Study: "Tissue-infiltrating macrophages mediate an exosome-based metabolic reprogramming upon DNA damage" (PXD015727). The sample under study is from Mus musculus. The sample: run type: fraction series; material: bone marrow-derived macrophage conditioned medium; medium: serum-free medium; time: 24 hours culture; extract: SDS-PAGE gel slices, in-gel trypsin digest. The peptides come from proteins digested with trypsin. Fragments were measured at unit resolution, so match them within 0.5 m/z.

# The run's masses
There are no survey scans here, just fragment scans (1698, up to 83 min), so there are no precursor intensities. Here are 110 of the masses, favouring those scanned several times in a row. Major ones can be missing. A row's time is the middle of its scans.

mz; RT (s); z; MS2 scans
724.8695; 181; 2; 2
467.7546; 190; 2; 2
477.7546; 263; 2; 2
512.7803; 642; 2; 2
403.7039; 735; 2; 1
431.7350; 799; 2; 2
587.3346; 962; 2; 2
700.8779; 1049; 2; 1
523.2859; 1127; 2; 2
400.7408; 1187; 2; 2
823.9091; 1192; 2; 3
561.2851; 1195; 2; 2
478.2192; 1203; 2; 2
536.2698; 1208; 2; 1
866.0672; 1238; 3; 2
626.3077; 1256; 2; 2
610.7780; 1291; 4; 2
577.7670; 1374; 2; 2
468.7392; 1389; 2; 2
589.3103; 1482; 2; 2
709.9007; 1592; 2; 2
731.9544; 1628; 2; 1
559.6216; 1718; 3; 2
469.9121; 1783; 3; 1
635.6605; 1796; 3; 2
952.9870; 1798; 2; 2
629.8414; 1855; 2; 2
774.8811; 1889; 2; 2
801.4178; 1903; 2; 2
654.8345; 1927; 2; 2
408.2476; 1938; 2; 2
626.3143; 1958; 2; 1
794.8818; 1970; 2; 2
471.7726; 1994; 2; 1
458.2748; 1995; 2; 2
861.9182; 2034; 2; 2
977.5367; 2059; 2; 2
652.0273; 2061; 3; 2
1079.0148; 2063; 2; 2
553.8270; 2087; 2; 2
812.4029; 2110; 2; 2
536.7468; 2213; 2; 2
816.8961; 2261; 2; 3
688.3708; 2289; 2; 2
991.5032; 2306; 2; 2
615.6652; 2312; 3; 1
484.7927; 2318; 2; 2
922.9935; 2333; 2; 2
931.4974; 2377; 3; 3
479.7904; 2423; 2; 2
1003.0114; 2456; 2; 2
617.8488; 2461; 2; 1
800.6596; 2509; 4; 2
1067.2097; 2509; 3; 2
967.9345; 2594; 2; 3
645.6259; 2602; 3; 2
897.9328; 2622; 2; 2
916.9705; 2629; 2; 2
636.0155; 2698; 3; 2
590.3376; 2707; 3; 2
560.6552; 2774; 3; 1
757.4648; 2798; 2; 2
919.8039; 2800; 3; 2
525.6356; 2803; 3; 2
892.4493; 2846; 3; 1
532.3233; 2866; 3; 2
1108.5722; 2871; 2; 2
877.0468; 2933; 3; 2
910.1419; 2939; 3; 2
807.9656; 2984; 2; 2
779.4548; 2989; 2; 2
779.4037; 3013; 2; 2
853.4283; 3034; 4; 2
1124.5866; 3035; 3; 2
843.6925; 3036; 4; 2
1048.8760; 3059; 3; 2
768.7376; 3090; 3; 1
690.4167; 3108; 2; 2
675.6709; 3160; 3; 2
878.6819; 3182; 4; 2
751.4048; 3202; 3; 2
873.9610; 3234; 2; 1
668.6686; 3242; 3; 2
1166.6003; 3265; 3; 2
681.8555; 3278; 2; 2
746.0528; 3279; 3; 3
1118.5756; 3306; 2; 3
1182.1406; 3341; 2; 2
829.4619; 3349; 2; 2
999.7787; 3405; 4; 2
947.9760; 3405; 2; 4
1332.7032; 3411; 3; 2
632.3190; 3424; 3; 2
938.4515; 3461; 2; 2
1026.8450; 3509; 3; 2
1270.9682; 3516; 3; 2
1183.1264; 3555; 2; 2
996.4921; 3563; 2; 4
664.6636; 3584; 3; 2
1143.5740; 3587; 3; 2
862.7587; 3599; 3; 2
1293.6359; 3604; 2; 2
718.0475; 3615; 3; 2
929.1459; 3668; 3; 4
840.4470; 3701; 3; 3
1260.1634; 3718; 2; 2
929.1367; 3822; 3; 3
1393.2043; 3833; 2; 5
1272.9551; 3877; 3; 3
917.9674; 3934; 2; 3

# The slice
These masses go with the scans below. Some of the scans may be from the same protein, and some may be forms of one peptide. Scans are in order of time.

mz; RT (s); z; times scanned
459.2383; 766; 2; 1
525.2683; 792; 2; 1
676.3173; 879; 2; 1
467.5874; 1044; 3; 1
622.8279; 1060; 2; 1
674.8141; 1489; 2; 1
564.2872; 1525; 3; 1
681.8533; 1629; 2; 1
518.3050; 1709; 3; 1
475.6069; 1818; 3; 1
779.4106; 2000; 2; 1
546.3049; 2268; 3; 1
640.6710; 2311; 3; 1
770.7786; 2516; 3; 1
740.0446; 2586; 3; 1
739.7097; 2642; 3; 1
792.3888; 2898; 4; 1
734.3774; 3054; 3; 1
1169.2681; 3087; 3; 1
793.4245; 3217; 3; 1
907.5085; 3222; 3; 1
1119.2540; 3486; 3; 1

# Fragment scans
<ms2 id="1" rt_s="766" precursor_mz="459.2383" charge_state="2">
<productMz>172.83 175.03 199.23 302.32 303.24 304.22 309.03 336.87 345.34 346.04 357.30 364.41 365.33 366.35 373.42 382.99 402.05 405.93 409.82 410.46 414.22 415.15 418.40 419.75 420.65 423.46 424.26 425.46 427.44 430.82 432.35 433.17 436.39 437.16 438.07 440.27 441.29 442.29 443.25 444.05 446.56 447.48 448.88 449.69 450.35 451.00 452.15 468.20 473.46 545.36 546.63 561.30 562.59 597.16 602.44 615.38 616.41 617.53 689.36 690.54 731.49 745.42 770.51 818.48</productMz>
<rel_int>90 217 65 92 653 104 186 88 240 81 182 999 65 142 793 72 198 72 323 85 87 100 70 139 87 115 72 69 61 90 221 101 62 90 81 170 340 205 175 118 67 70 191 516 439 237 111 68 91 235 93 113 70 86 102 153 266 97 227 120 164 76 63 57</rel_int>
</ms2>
Best candidate: GDEALEKR
Est. probability: 0.99
Peak annotations: 175.03: y1 | 303.24: y2 | 432.35: y3 | 545.36: y4 | 616.41: y5 | 745.42: y6 | 373.42: y6++ | 430.82: y7++ | 302.32: b3 | 615.38: b6 | 364.41: y6-H2O++ | 468.20: b5-H2O | 450.35: prec-H2O++ | 617.53: y5 isotope

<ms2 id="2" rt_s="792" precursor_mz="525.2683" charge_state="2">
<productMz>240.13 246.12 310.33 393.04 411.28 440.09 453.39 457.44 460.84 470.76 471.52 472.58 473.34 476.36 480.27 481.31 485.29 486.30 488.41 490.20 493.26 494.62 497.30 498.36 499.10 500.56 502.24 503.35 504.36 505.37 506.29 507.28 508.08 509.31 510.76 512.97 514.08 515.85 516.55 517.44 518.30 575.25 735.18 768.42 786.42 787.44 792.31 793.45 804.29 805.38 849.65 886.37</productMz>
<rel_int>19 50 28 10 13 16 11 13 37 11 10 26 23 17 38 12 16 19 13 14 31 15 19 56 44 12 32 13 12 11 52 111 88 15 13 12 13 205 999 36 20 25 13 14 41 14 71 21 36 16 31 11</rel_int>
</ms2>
Best candidate: EKGC[Carbamidomethyl]VTEVK
Est. probability: 0.99
Peak annotations: 246.12: y2 | 575.25: y5 | 792.31: y7 | 460.84: y8++ | 804.29: b7 | 786.42: b7-H2O | 516.55: prec-H2O++ | 787.44: b7-H2O isotope | 793.45: y7 isotope | 805.38: b7 isotope

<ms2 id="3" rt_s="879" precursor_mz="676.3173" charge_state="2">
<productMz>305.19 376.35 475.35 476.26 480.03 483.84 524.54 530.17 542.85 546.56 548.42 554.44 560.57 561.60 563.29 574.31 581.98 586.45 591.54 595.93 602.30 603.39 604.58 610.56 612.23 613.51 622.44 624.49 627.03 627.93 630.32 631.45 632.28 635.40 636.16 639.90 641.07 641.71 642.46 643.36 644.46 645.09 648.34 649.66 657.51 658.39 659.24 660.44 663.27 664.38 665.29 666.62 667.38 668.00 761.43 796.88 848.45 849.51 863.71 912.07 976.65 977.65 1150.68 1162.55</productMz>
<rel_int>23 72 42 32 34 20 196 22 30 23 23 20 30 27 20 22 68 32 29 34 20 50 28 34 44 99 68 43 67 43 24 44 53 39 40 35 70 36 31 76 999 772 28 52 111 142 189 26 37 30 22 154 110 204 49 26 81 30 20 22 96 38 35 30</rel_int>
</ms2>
Best candidate: [Acetyl]-M[Oxidation]DAQSSAKVNSR
Est. probability: 0.99
Peak annotations: 475.35: y4 | 603.39: y5 | 761.43: y7 | 848.45: y8 | 524.54: y10++ | 1162.55: y11 | 305.19: b2 | 586.45: y5-NH3 | 657.51: y6-NH3 | 574.31: b5-NH3 | 563.29: a5 | 976.65: y9 or b9

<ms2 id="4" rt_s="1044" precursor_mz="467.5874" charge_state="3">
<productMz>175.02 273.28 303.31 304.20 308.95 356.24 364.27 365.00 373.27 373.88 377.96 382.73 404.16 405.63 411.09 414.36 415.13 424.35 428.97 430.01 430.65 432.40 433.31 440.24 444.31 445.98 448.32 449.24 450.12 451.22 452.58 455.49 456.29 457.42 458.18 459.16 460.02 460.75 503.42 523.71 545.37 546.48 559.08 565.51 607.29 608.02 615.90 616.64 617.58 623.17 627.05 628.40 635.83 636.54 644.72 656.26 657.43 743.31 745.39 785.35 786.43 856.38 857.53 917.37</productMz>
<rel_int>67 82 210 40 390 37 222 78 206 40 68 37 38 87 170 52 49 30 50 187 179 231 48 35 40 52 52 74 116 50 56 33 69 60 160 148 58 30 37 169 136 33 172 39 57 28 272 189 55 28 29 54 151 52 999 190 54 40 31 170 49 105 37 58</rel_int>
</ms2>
Compared with scan 1, the neutral mass is about 483.28 Da heavier. Recurring here: that scan's y1, y2, y3, y4, y6 and y7++. Moved by the same mass: that scan's b3 to 785.35 (b8 here).
Best candidate: IGNAKGDEALEKR
Est. probability: 0.99
Peak annotations: 175.02: y1 | 303.31: y2 | 432.40: y3 | 545.37: y4 | 273.28: y4++ | 308.95: y5++ | 745.39: y6 | 430.65: y7++ | 917.37: y8 | 523.71: y9++ | 559.08: y10++ | 615.90: y11++ | 411.09: y11+++ | 644.72: y12++ | 430.01: y12+++ | 356.24: b4 | 656.26: b7 | 785.35: b8 | 856.38: b9 | 364.27: y6-H2O++ | 373.27: y6++ or y10+++ | 433.31: y3 isotope | 546.48: y4 isotope | 657.43: b7 isotope | 786.43: b8 isotope | 857.53: b9 isotope

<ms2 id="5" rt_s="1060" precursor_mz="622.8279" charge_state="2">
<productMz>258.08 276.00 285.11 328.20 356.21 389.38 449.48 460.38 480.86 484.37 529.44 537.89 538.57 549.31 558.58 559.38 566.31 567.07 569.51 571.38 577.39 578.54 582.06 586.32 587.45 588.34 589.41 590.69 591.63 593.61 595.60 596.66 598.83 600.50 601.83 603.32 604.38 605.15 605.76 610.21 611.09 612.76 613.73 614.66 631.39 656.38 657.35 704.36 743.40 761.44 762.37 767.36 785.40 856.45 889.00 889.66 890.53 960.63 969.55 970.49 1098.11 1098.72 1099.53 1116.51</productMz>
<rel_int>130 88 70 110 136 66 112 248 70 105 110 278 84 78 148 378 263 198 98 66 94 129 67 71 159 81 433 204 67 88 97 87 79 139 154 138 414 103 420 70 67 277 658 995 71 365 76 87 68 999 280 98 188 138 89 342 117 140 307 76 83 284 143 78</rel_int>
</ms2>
Compared with scan 4, the neutral mass is about 156.10 Da lighter. Shared peaks include that scan's b4, b7, b8 and b9. Moved by the same mass, divided by the ion's charge: that scan's y4 to 389.38 (y3 here), y6 to 589.41 (y5 here), y8 to 761.44 (y7 here), y10++ to 480.86 (y9++ here), y11++ to 537.89 (y10++ here).
Best candidate: IGNAKGDEALEK
Est. probability: 0.99
Peak annotations: 389.38: y3 | 460.38: y4 | 589.41: y5 | 704.36: y6 | 761.44: y7 | 889.66: y8 | 960.63: y9 | 480.86: y9++ | 537.89: y10++ | 566.31: y11++ | 285.11: b3 | 356.21: b4 | 484.37: b5 | 656.38: b7 | 785.40: b8 | 856.45: b9 | 969.55: b10 | 1098.72: b11 | 571.38: y5-H2O | 743.40: y7-H2O | 767.36: b8-H2O | 328.20: a4 | 613.73: prec-H2O++ | 657.35: b7 isotope | 762.37: y7 isotope | 890.53: y8 isotope | 970.49: b10 isotope | 1099.53: b11 isotope

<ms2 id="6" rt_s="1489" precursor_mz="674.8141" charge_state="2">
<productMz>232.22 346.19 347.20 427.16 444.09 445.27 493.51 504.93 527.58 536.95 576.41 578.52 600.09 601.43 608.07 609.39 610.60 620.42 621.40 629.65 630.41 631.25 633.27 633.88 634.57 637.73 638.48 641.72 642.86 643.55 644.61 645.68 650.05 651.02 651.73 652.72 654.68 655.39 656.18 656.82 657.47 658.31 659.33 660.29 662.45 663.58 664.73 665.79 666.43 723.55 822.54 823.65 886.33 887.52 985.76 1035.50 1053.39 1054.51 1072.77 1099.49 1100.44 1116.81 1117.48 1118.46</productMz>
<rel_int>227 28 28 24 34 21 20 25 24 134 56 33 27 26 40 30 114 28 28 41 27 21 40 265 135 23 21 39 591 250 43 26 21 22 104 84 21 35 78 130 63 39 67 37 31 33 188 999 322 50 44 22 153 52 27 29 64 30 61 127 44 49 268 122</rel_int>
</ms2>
Best candidate: EFSVYM[Oxidation]TKDGR
Est. probability: 0.99
Peak annotations: 232.22: y2 | 347.20: y3 | 576.41: y5 | 723.55: y6 | 886.33: y7 | 536.95: y9++ | 610.60: y10++ | 1117.48: b9 | 346.19: b3-H2O | 1099.49: b9-H2O | 665.79: prec-H2O++ | 887.52: y7 isotope | 1118.46: b9 isotope

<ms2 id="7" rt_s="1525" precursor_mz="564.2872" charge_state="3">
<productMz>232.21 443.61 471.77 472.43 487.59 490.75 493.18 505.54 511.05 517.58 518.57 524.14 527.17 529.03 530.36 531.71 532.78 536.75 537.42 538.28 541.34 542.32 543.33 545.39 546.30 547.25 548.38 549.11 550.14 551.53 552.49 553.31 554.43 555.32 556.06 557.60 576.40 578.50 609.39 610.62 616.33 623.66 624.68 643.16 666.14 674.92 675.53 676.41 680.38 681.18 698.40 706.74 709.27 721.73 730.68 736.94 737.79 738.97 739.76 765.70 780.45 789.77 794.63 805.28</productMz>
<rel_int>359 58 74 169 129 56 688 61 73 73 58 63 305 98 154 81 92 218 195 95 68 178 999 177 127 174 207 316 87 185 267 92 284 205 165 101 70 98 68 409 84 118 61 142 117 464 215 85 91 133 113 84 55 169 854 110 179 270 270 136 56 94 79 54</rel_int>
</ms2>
Compared with scan 6, the neutral mass is about 342.23 Da heavier. The peaks in common include scan 6's y2, y5, y9++ and y10++.
Best candidate: LTKEFSVYM[Oxidation]TKDGR
Est. probability: 0.99
Peak annotations: 232.21: y2 | 576.40: y5 | 536.75: y9++ | 610.62: y10++ | 674.92: y11++ | 738.97: y12++ | 789.77: y13++ | 472.43: b4 | 805.28: b7 | 730.68: b12++ | 780.45: y13-H2O++ | 493.18: y8++ or y12+++

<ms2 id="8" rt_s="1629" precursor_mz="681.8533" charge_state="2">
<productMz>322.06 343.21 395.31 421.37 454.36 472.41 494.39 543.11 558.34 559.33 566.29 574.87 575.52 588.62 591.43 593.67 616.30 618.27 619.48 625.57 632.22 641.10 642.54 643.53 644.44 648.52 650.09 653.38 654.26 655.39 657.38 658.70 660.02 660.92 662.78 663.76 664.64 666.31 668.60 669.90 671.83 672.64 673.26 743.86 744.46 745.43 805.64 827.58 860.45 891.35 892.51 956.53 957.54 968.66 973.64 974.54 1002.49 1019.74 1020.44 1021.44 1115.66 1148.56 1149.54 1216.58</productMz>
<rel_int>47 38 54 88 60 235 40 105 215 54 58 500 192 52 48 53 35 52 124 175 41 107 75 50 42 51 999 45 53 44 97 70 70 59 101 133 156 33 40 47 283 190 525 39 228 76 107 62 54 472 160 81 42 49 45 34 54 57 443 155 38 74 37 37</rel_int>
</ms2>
Compared with scan 7, this peptide measures about 328.15 Da lighter. The peaks in common include that scan's b4 and b7. Moved by the same mass, divided by the ion's charge: scan 7's y12++ to 574.87 (y9++ here), y13++ to 625.57 (y10++ here).
Best candidate: LTKEFSVYM[Oxidation]TK
Est. probability: 0.99
Peak annotations: 395.31: y3 | 558.34: y4 | 657.38: y5 | 744.46: y6 | 891.35: y7 | 1020.44: y8 | 1148.56: y9 | 574.87: y9++ | 625.57: y10++ | 343.21: b3 | 472.41: b4 | 619.48: b5 | 805.64: b7 | 968.66: b8 | 1115.66: b9 | 1216.58: b10 | 1002.49: y8-H2O | 454.36: b4-H2O | 591.43: a5 | 673.26: prec-H2O++ | 559.33: y4 isotope | 745.43: y6 isotope | 892.51: y7 isotope | 1021.44: y8 isotope | 1149.54: y9 isotope

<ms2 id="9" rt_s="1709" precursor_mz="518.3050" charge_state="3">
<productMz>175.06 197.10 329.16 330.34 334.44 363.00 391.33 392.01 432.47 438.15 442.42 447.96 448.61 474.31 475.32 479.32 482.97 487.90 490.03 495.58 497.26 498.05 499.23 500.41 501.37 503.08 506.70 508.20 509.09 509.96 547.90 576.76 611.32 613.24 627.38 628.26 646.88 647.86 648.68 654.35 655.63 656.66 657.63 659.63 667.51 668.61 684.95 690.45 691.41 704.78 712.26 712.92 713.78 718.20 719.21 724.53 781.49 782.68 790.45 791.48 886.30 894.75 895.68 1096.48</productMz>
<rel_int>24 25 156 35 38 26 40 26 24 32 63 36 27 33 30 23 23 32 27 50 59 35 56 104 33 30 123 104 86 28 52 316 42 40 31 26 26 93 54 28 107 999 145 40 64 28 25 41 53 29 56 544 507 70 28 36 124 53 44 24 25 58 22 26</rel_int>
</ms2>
Best candidate: KLC[Carbamidomethyl]GTVLGGPKLPGR
Est. probability: 0.99
Peak annotations: 175.06: y1 | 329.16: y3 | 667.51: y6 | 724.53: y7 | 363.00: y7++ | 781.49: y8 | 391.33: y8++ | 894.75: y9 | 447.96: y9++ | 576.76: y12++ | 656.66: y13++ | 712.92: y14++ | 647.86: y13-H2O++ or y13-NH3++ | 668.61: y6 isotope | 782.68: y8 isotope | 895.68: y9 isotope

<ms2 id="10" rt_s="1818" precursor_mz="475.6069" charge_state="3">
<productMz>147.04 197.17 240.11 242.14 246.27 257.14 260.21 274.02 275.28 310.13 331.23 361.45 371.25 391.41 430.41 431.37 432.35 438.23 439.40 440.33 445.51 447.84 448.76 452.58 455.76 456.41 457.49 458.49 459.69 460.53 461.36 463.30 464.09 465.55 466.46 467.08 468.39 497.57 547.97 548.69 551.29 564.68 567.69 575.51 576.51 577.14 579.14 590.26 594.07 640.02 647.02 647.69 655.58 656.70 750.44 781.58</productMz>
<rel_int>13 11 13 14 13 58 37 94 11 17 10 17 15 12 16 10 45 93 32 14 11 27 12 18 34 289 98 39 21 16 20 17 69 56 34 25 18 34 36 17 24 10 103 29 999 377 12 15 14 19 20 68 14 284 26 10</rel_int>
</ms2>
Against scan 9, the neutral mass is about 128.09 Da lighter. Shared peaks include scan 9's y9++, y12++ and y13++.
Best candidate: LC[Carbamidomethyl]GTVLGGPKLPGR
Est. probability: 0.99
Peak annotations: 447.84: y9++ | 497.57: y10++ | 547.97: y11++ | 576.51: y12++ | 656.70: y13++ | 438.23: y13+++ | 274.02: b2 | 567.69: y12-H2O++ or y12-NH3++

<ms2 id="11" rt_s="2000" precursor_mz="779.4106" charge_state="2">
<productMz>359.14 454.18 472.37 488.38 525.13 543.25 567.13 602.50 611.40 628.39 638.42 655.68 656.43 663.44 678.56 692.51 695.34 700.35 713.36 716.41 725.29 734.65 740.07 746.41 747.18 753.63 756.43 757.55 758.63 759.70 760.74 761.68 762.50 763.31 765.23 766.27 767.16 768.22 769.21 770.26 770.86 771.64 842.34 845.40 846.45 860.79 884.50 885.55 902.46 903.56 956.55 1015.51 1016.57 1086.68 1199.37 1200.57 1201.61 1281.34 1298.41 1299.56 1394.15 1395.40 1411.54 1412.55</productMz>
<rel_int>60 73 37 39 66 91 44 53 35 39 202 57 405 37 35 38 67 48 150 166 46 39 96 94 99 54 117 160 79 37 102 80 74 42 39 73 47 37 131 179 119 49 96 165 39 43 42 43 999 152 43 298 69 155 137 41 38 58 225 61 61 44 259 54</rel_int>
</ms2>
Best candidate: ASAELALGENNEVLK
Est. probability: 0.99
Peak annotations: 488.38: y4 | 602.50: y5 | 716.41: y6 | 845.40: y7 | 902.46: y8 | 1015.51: y9 | 1086.68: y10 | 700.35: y13++ | 472.37: b5 | 543.25: b6 | 656.43: b7 | 713.36: b8 | 842.34: b9 | 956.55: b10 | 1298.41: b13 | 1411.54: b14 | 884.50: y8-H2O | 885.55: y8-NH3 | 454.18: b5-H2O | 525.13: b6-H2O | 638.42: b7-H2O | 695.34: b8-H2O | 628.39: a7 | 1199.37: b12 or y11 | 770.26: prec-H2O++ | 846.45: y7 isotope | 903.56: y8 isotope | 1016.57: y9 isotope | 1299.56: b13 isotope | 1412.55: b14 isotope

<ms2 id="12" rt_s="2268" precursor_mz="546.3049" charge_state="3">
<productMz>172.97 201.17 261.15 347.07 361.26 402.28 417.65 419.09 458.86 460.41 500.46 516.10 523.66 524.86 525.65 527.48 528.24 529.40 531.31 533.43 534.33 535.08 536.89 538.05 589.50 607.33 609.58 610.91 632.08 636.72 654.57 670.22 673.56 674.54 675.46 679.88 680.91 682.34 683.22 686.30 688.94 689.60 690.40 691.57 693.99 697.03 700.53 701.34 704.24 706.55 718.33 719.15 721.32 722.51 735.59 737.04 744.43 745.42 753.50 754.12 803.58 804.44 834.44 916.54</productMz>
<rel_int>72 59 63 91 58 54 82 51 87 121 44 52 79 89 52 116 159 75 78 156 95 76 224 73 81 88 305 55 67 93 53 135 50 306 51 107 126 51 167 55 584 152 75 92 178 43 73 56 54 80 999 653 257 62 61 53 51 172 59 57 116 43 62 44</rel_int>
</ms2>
Best candidate: FLDKAVELNM[Oxidation]ISLK
Est. probability: 0.99
Peak annotations: 347.07: y3 | 460.41: y4 | 607.33: y5 | 721.32: y6 | 834.44: y7 | 417.65: y7++ | 688.94: y12++ | 745.42: y13++ | 261.15: b2 | 674.54: b6 | 803.58: b7 | 402.28: b7++ | 916.54: b8 | 458.86: b8++ | 589.50: b10++ | 689.60: b12++ | 675.46: b6 isotope | 722.51: y6 isotope | 804.44: b7 isotope

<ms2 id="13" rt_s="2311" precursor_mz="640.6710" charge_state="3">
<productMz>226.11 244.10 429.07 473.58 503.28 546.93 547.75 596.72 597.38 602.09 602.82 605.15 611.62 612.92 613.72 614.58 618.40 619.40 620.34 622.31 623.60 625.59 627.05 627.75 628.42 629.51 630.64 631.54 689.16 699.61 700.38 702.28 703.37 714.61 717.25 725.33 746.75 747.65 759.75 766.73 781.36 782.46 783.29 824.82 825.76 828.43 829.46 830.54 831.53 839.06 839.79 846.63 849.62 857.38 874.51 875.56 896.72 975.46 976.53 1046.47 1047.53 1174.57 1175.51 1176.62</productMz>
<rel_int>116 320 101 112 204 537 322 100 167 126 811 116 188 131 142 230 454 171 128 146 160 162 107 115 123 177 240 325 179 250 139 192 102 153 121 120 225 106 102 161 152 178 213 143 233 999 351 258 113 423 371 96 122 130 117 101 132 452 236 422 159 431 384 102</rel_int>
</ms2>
Best candidate: DLNRAEEFAQKFNIPK
Est. probability: 0.99
Peak annotations: 244.10: y2 | 618.40: y5 | 874.51: y7 | 473.58: y8++ | 546.93: y9++ | 611.62: y10++ | 846.63: y14++ | 828.43: b7 | 975.46: b8 | 1046.47: b9 | 1174.57: b10 | 725.33: b12++ | 782.46: b13++ | 839.06: b14++ | 619.40: y5 isotope | 829.46: b7 isotope | 976.53: b8 isotope | 1047.53: b9 isotope | 1175.51: b10 isotope

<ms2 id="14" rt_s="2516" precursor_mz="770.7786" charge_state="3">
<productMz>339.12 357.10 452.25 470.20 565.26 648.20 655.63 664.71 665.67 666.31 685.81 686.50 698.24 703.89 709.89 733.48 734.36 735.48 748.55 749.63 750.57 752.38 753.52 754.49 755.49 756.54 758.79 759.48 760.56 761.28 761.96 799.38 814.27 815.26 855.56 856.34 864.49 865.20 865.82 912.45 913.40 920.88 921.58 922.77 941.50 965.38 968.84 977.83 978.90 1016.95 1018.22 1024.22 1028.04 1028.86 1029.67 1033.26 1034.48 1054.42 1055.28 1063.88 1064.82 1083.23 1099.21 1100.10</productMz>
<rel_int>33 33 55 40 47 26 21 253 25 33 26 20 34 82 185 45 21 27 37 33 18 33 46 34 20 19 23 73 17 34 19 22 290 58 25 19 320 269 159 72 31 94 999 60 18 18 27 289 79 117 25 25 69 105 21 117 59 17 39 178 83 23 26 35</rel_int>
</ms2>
Best candidate: IAATILTSPDLRKQWLQEVK
Est. probability: 0.99
Peak annotations: 664.71: y10++ | 814.27: y13++ | 864.49: y14++ | 920.88: y15++ | 977.83: y16++ | 1028.04: y17++ | 1063.88: y18++ | 1099.21: y19++ | 470.20: b5 | 1033.26: b18++ | 452.25: b5-H2O | 753.52: b8-H2O

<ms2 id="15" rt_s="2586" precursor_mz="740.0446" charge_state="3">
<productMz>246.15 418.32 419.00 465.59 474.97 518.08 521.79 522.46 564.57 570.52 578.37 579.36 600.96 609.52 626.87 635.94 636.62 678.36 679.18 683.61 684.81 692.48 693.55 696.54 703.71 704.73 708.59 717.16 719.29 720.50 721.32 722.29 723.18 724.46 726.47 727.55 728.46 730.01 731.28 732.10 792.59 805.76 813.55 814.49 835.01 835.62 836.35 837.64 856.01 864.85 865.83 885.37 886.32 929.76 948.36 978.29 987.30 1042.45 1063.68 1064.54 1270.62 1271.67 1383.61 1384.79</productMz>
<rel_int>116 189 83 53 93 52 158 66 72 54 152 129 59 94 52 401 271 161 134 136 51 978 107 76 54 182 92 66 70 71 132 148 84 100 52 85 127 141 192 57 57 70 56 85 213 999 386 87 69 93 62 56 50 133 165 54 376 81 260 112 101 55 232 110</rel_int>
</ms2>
Best candidate: LPGRVAFGEDIDLPETFDAR
Est. probability: 0.90
Peak annotations: 246.15: y2 | 835.62: y7 | 418.32: y7++ | 948.36: y8 | 474.97: y8++ | 1063.68: y9 | 1042.45: b10 | 521.79: b10++ | 578.37: b11++ | 1270.62: b12 | 635.94: b12++ | 1383.61: b13 | 692.48: b13++ | 805.76: b15++ | 856.01: b16++ | 929.76: b17++ | 987.30: b18++ | 721.32: y6-NH3 | 724.46: b7-NH3 | 626.87: b12-H2O++ | 1064.54: y9 isotope | 1271.67: b12 isotope | 1384.79: b13 isotope

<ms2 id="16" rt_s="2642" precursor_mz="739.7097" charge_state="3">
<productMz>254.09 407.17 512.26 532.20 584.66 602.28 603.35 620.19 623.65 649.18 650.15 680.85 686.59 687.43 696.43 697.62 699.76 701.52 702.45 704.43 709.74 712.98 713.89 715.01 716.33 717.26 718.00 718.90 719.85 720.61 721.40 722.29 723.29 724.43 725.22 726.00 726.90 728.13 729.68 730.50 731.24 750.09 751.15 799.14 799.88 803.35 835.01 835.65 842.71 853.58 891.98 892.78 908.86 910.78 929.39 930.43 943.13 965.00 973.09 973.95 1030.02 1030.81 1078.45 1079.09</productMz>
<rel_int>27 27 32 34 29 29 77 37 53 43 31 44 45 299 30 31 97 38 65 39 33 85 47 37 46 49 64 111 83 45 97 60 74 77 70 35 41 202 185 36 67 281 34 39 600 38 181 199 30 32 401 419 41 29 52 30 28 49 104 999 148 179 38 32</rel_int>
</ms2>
Best candidate: ASLYNAVTTEDVEKLAAFM[Oxidation]K
Est. probability: 0.99
Peak annotations: 512.26: y4 | 696.43: y6 | 699.76: y12++ | 750.09: y13++ | 799.88: y14++ | 835.01: y15++ | 891.98: y16++ | 973.95: y17++ | 1030.02: y18++ | 687.43: y18+++ | 620.19: b6 | 853.58: b16++ | 532.20: b5-NH3 | 602.28: b6-H2O | 803.35: b8-NH3

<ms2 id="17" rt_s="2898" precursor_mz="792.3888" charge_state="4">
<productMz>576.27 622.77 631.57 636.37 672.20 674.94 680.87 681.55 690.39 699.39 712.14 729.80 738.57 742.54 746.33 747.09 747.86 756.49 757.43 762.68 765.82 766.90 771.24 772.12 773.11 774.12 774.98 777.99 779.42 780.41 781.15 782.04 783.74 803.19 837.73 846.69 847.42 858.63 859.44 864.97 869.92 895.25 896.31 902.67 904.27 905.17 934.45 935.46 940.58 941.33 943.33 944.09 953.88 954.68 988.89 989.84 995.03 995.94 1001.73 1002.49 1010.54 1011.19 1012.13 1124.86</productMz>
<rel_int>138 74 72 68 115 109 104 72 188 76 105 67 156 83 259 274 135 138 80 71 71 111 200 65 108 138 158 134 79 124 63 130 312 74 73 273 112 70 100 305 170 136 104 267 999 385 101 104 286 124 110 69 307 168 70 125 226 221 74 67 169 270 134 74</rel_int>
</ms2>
Best candidate: SPYDIGKSADLNVDSIISYWKDHGAASEK
Est. probability: 0.99
Peak annotations: 699.39: y7 | 846.69: y15++ | 904.27: y16++ | 953.88: y17++ | 1010.54: y18++ | 1124.86: y20++ | 576.27: b5 | 738.57: b14++ | 782.04: b15++

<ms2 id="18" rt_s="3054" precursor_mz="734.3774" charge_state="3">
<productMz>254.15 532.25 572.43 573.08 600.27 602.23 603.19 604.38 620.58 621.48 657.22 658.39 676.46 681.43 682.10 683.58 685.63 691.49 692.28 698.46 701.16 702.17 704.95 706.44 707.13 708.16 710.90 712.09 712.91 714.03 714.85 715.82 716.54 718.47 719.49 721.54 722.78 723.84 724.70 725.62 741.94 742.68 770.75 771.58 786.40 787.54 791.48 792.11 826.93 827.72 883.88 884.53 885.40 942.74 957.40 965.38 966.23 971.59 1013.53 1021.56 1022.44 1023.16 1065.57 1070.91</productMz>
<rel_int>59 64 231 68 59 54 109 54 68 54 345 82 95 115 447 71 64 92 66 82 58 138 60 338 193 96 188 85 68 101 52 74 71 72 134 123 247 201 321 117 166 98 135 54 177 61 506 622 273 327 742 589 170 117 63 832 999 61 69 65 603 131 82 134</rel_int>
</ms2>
Compared with scan 16, the neutral mass is about 16.00 Da lighter. Moved by the same mass, divided by the ion's charge: that scan's y12++ to 691.49, y13++ to 741.94, y14++ to 791.48, y15++ to 826.93, y16++ to 883.88.
Best candidate: ASLYNAVTTEDVEKLAAFMK
Est. probability: 0.90
Peak annotations: 691.49: y12++ | 741.94: y13++ | 791.48: y14++ | 826.93: y15++ | 883.88: y16++ | 965.38: y17++ | 1022.44: y18++ | 682.10: y18+++ | 1065.57: y19++ | 710.90: y19+++ | 719.49: b7 | 254.15: b3-H2O | 532.25: b5-NH3 | 602.23: b6-H2O | 603.19: b6-NH3 | 604.38: b6-NH3 isotope

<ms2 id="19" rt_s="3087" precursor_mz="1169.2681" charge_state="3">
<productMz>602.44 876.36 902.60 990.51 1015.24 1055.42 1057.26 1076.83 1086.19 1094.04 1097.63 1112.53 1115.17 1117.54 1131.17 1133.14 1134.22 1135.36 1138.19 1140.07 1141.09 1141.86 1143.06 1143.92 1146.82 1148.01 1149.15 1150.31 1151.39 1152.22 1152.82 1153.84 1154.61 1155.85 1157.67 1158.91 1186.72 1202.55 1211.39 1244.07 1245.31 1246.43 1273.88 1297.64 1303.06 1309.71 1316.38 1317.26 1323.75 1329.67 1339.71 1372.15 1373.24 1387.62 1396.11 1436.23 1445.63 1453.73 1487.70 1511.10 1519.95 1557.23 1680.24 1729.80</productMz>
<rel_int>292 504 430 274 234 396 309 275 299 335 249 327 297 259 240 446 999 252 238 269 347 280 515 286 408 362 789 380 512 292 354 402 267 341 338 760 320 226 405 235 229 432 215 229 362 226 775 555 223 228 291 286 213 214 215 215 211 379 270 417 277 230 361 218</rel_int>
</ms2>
Best candidate: NLDKEYLPIGGLAEFC[Carbamidomethyl]KASAELALGENNEVLK
Est. probability: 0.90
Peak annotations: 602.44: y5 | 902.60: y8 | 1153.84: y21++ | 1372.15: y26++ | 1453.73: y27++ | 1055.42: y29+++ | 876.36: b7 | 1246.43: b23++ | 1303.06: b24++ | 1396.11: b26++ | 1680.24: b31++

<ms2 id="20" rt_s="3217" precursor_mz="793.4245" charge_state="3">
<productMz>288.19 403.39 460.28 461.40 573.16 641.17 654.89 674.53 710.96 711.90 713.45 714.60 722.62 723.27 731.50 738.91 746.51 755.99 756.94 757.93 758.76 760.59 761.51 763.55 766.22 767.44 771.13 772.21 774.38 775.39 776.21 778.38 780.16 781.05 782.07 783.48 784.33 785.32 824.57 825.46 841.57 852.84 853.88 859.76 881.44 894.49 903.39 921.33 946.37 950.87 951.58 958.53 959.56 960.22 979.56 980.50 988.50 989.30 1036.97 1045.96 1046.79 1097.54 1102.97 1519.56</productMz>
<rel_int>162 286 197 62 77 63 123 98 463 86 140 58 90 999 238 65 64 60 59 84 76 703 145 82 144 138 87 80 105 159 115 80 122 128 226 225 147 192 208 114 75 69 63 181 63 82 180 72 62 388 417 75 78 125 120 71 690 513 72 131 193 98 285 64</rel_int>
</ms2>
Best candidate: FFPAM[Oxidation]EALREVLVQGTIGDLR
Est. probability: 0.99
Peak annotations: 288.19: y2 | 403.39: y3 | 460.28: y4 | 674.53: y6 | 731.50: y7 | 859.76: y8 | 785.32: y14++ | 710.96: b12++ | 760.59: b13++ | 824.57: b14++ | 852.84: b15++ | 903.39: b16++ | 960.22: b17++ | 988.50: b18++ | 1045.96: b19++ | 1102.97: b20++ | 713.45: y7-H2O | 841.57: y8-H2O | 894.49: b16-H2O++ | 979.56: b18-H2O++ | 461.40: y4 isotope | 714.60: y7-H2O isotope

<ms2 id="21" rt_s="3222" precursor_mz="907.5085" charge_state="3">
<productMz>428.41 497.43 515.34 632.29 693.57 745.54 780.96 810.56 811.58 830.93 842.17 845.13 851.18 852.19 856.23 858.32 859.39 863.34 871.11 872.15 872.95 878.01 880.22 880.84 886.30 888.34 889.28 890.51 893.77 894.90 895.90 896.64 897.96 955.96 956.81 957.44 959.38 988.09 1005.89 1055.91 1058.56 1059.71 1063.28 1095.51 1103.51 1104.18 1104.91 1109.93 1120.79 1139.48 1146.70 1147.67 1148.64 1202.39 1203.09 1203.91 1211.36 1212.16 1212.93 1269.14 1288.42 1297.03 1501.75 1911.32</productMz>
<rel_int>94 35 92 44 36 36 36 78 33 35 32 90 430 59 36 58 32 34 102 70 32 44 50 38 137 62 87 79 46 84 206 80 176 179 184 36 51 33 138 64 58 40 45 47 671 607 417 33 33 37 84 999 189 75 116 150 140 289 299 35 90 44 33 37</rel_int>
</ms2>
Best candidate: GLKESPVVPLAESELLAEILEEARK
Est. probability: 0.90
Peak annotations: 632.29: y5 | 745.54: y6 | 1058.56: y9 | 851.18: y15++ | 955.96: y17++ | 1005.89: y18++ | 1103.51: y20++ | 1211.36: y22++ | 428.41: b4 | 515.34: b5 | 810.56: b8 | 1109.93: b21++ | 1203.09: y22-H2O++ or y22-NH3++ | 811.58: b8 isotope | 1059.71: y9 isotope

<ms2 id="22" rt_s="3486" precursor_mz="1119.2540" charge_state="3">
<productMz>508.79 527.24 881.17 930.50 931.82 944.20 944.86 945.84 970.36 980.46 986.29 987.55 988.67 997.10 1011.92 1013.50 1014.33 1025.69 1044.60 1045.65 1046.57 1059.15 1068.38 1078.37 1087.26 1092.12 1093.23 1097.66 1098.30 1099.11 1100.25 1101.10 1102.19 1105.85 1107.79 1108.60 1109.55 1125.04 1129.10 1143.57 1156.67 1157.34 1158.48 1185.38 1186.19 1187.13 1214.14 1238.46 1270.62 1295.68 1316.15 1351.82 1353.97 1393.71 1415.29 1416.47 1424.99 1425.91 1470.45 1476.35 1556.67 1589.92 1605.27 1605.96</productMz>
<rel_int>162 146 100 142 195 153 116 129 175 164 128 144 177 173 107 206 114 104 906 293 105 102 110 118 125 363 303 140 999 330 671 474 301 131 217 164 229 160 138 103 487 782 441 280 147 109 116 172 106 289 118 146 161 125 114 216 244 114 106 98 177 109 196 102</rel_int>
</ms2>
Best candidate: VADKIQLINNMLDKVNEM[Oxidation]IIGGGM[Oxidation]AFTFLK
Est. probability: 0.75
Not ruled out: VADKIQLINNM[Oxidation]LDKVNEMIIGGGM[Oxidation]AFTFLK, probability 0.10
Too few site-determining ions to place the modification firmly.
Peak annotations under the best match: 930.50: y8 | 987.55: y9 | 1044.60: y10 | 1270.62: y12 | 1238.46: y22++ | 1415.29: y25++ | 527.24: b5 | 1109.55: b10 | 1100.25: b19++ | 1156.67: b20++ | 1185.38: b21++ | 1316.15: b24++ | 1424.99: b26++ | 1605.27: b29++ | 970.36: b17++ or y9-NH3 | 1045.65: y10 isotope

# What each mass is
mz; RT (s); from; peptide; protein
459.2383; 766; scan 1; GDEALEKR; Psat1
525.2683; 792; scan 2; EKGC[Carbamidomethyl]VTEVK; Ctss
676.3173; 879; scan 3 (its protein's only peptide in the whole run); [Acetyl]-M[Oxidation]DAQSSAKVNSR; Pcyt1a (rests on one peptide)
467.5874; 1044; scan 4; IGNAKGDEALEKR; Psat1
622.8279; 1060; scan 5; IGNAKGDEALEK; Psat1
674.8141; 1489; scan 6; EFSVYM[Oxidation]TKDGR; Got2
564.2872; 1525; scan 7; LTKEFSVYM[Oxidation]TKDGR; Got2
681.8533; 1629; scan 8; LTKEFSVYM[Oxidation]TK; Got2
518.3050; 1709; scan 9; KLC[Carbamidomethyl]GTVLGGPKLPGR; Ctsb
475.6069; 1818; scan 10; LC[Carbamidomethyl]GTVLGGPKLPGR; Ctsb
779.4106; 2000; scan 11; ASAELALGENNEVLK; Got2
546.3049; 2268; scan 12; FLDKAVELNM[Oxidation]ISLK; Psat1
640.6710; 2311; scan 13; DLNRAEEFAQKFNIPK; Dhdh
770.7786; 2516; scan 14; IAATILTSPDLRKQWLQEVK; Got2
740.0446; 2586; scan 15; LPGRVAFGEDIDLPETFDAR; Ctsb
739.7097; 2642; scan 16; ASLYNAVTTEDVEKLAAFM[Oxidation]K; Psat1
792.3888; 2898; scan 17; SPYDIGKSADLNVDSIISYWKDHGAASEK; Chil3
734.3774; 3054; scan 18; ASLYNAVTTEDVEKLAAFMK; Psat1
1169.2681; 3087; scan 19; NLDKEYLPIGGLAEFC[Carbamidomethyl]KASAELALGENNEVLK; Got2
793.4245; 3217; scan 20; FFPAM[Oxidation]EALREVLVQGTIGDLR; Dhdh
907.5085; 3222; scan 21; GLKESPVVPLAESELLAEILEEARK; Dhdh
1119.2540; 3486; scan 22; VADKIQLINNMLDKVNEM[Oxidation]IIGGGM[Oxidation]AFTFLK (site uncertain); Pgk1

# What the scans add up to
- Scans 1, 4, 5, 12, 16 and 18: 5 peptides of Phosphoserine aminotransferase (Psat1, Q99K85). These scans cover residues 307-333 and 343-362 of its 370 residues.
- Scans 6, 7, 8, 11, 14 and 19: 6 peptides of Aspartate aminotransferase, mitochondrial (Got2, P05202). These scans cover residues 91-122, 326-345 and 394-407 of its 430 residues.
- Scans 9, 10 and 15: 3 peptides of Cathepsin B (Ctsb, P10605). These scans cover residues 57-87 of its 339 residues.
- Scans 13, 20 and 21: 3 peptides of Trans-1,2-dihydrobenzene-1,2-diol dehydrogenase (Dhdh, Q9DBB8). These scans cover residues 38-53, 128-148 and 298-322 of its 333 residues.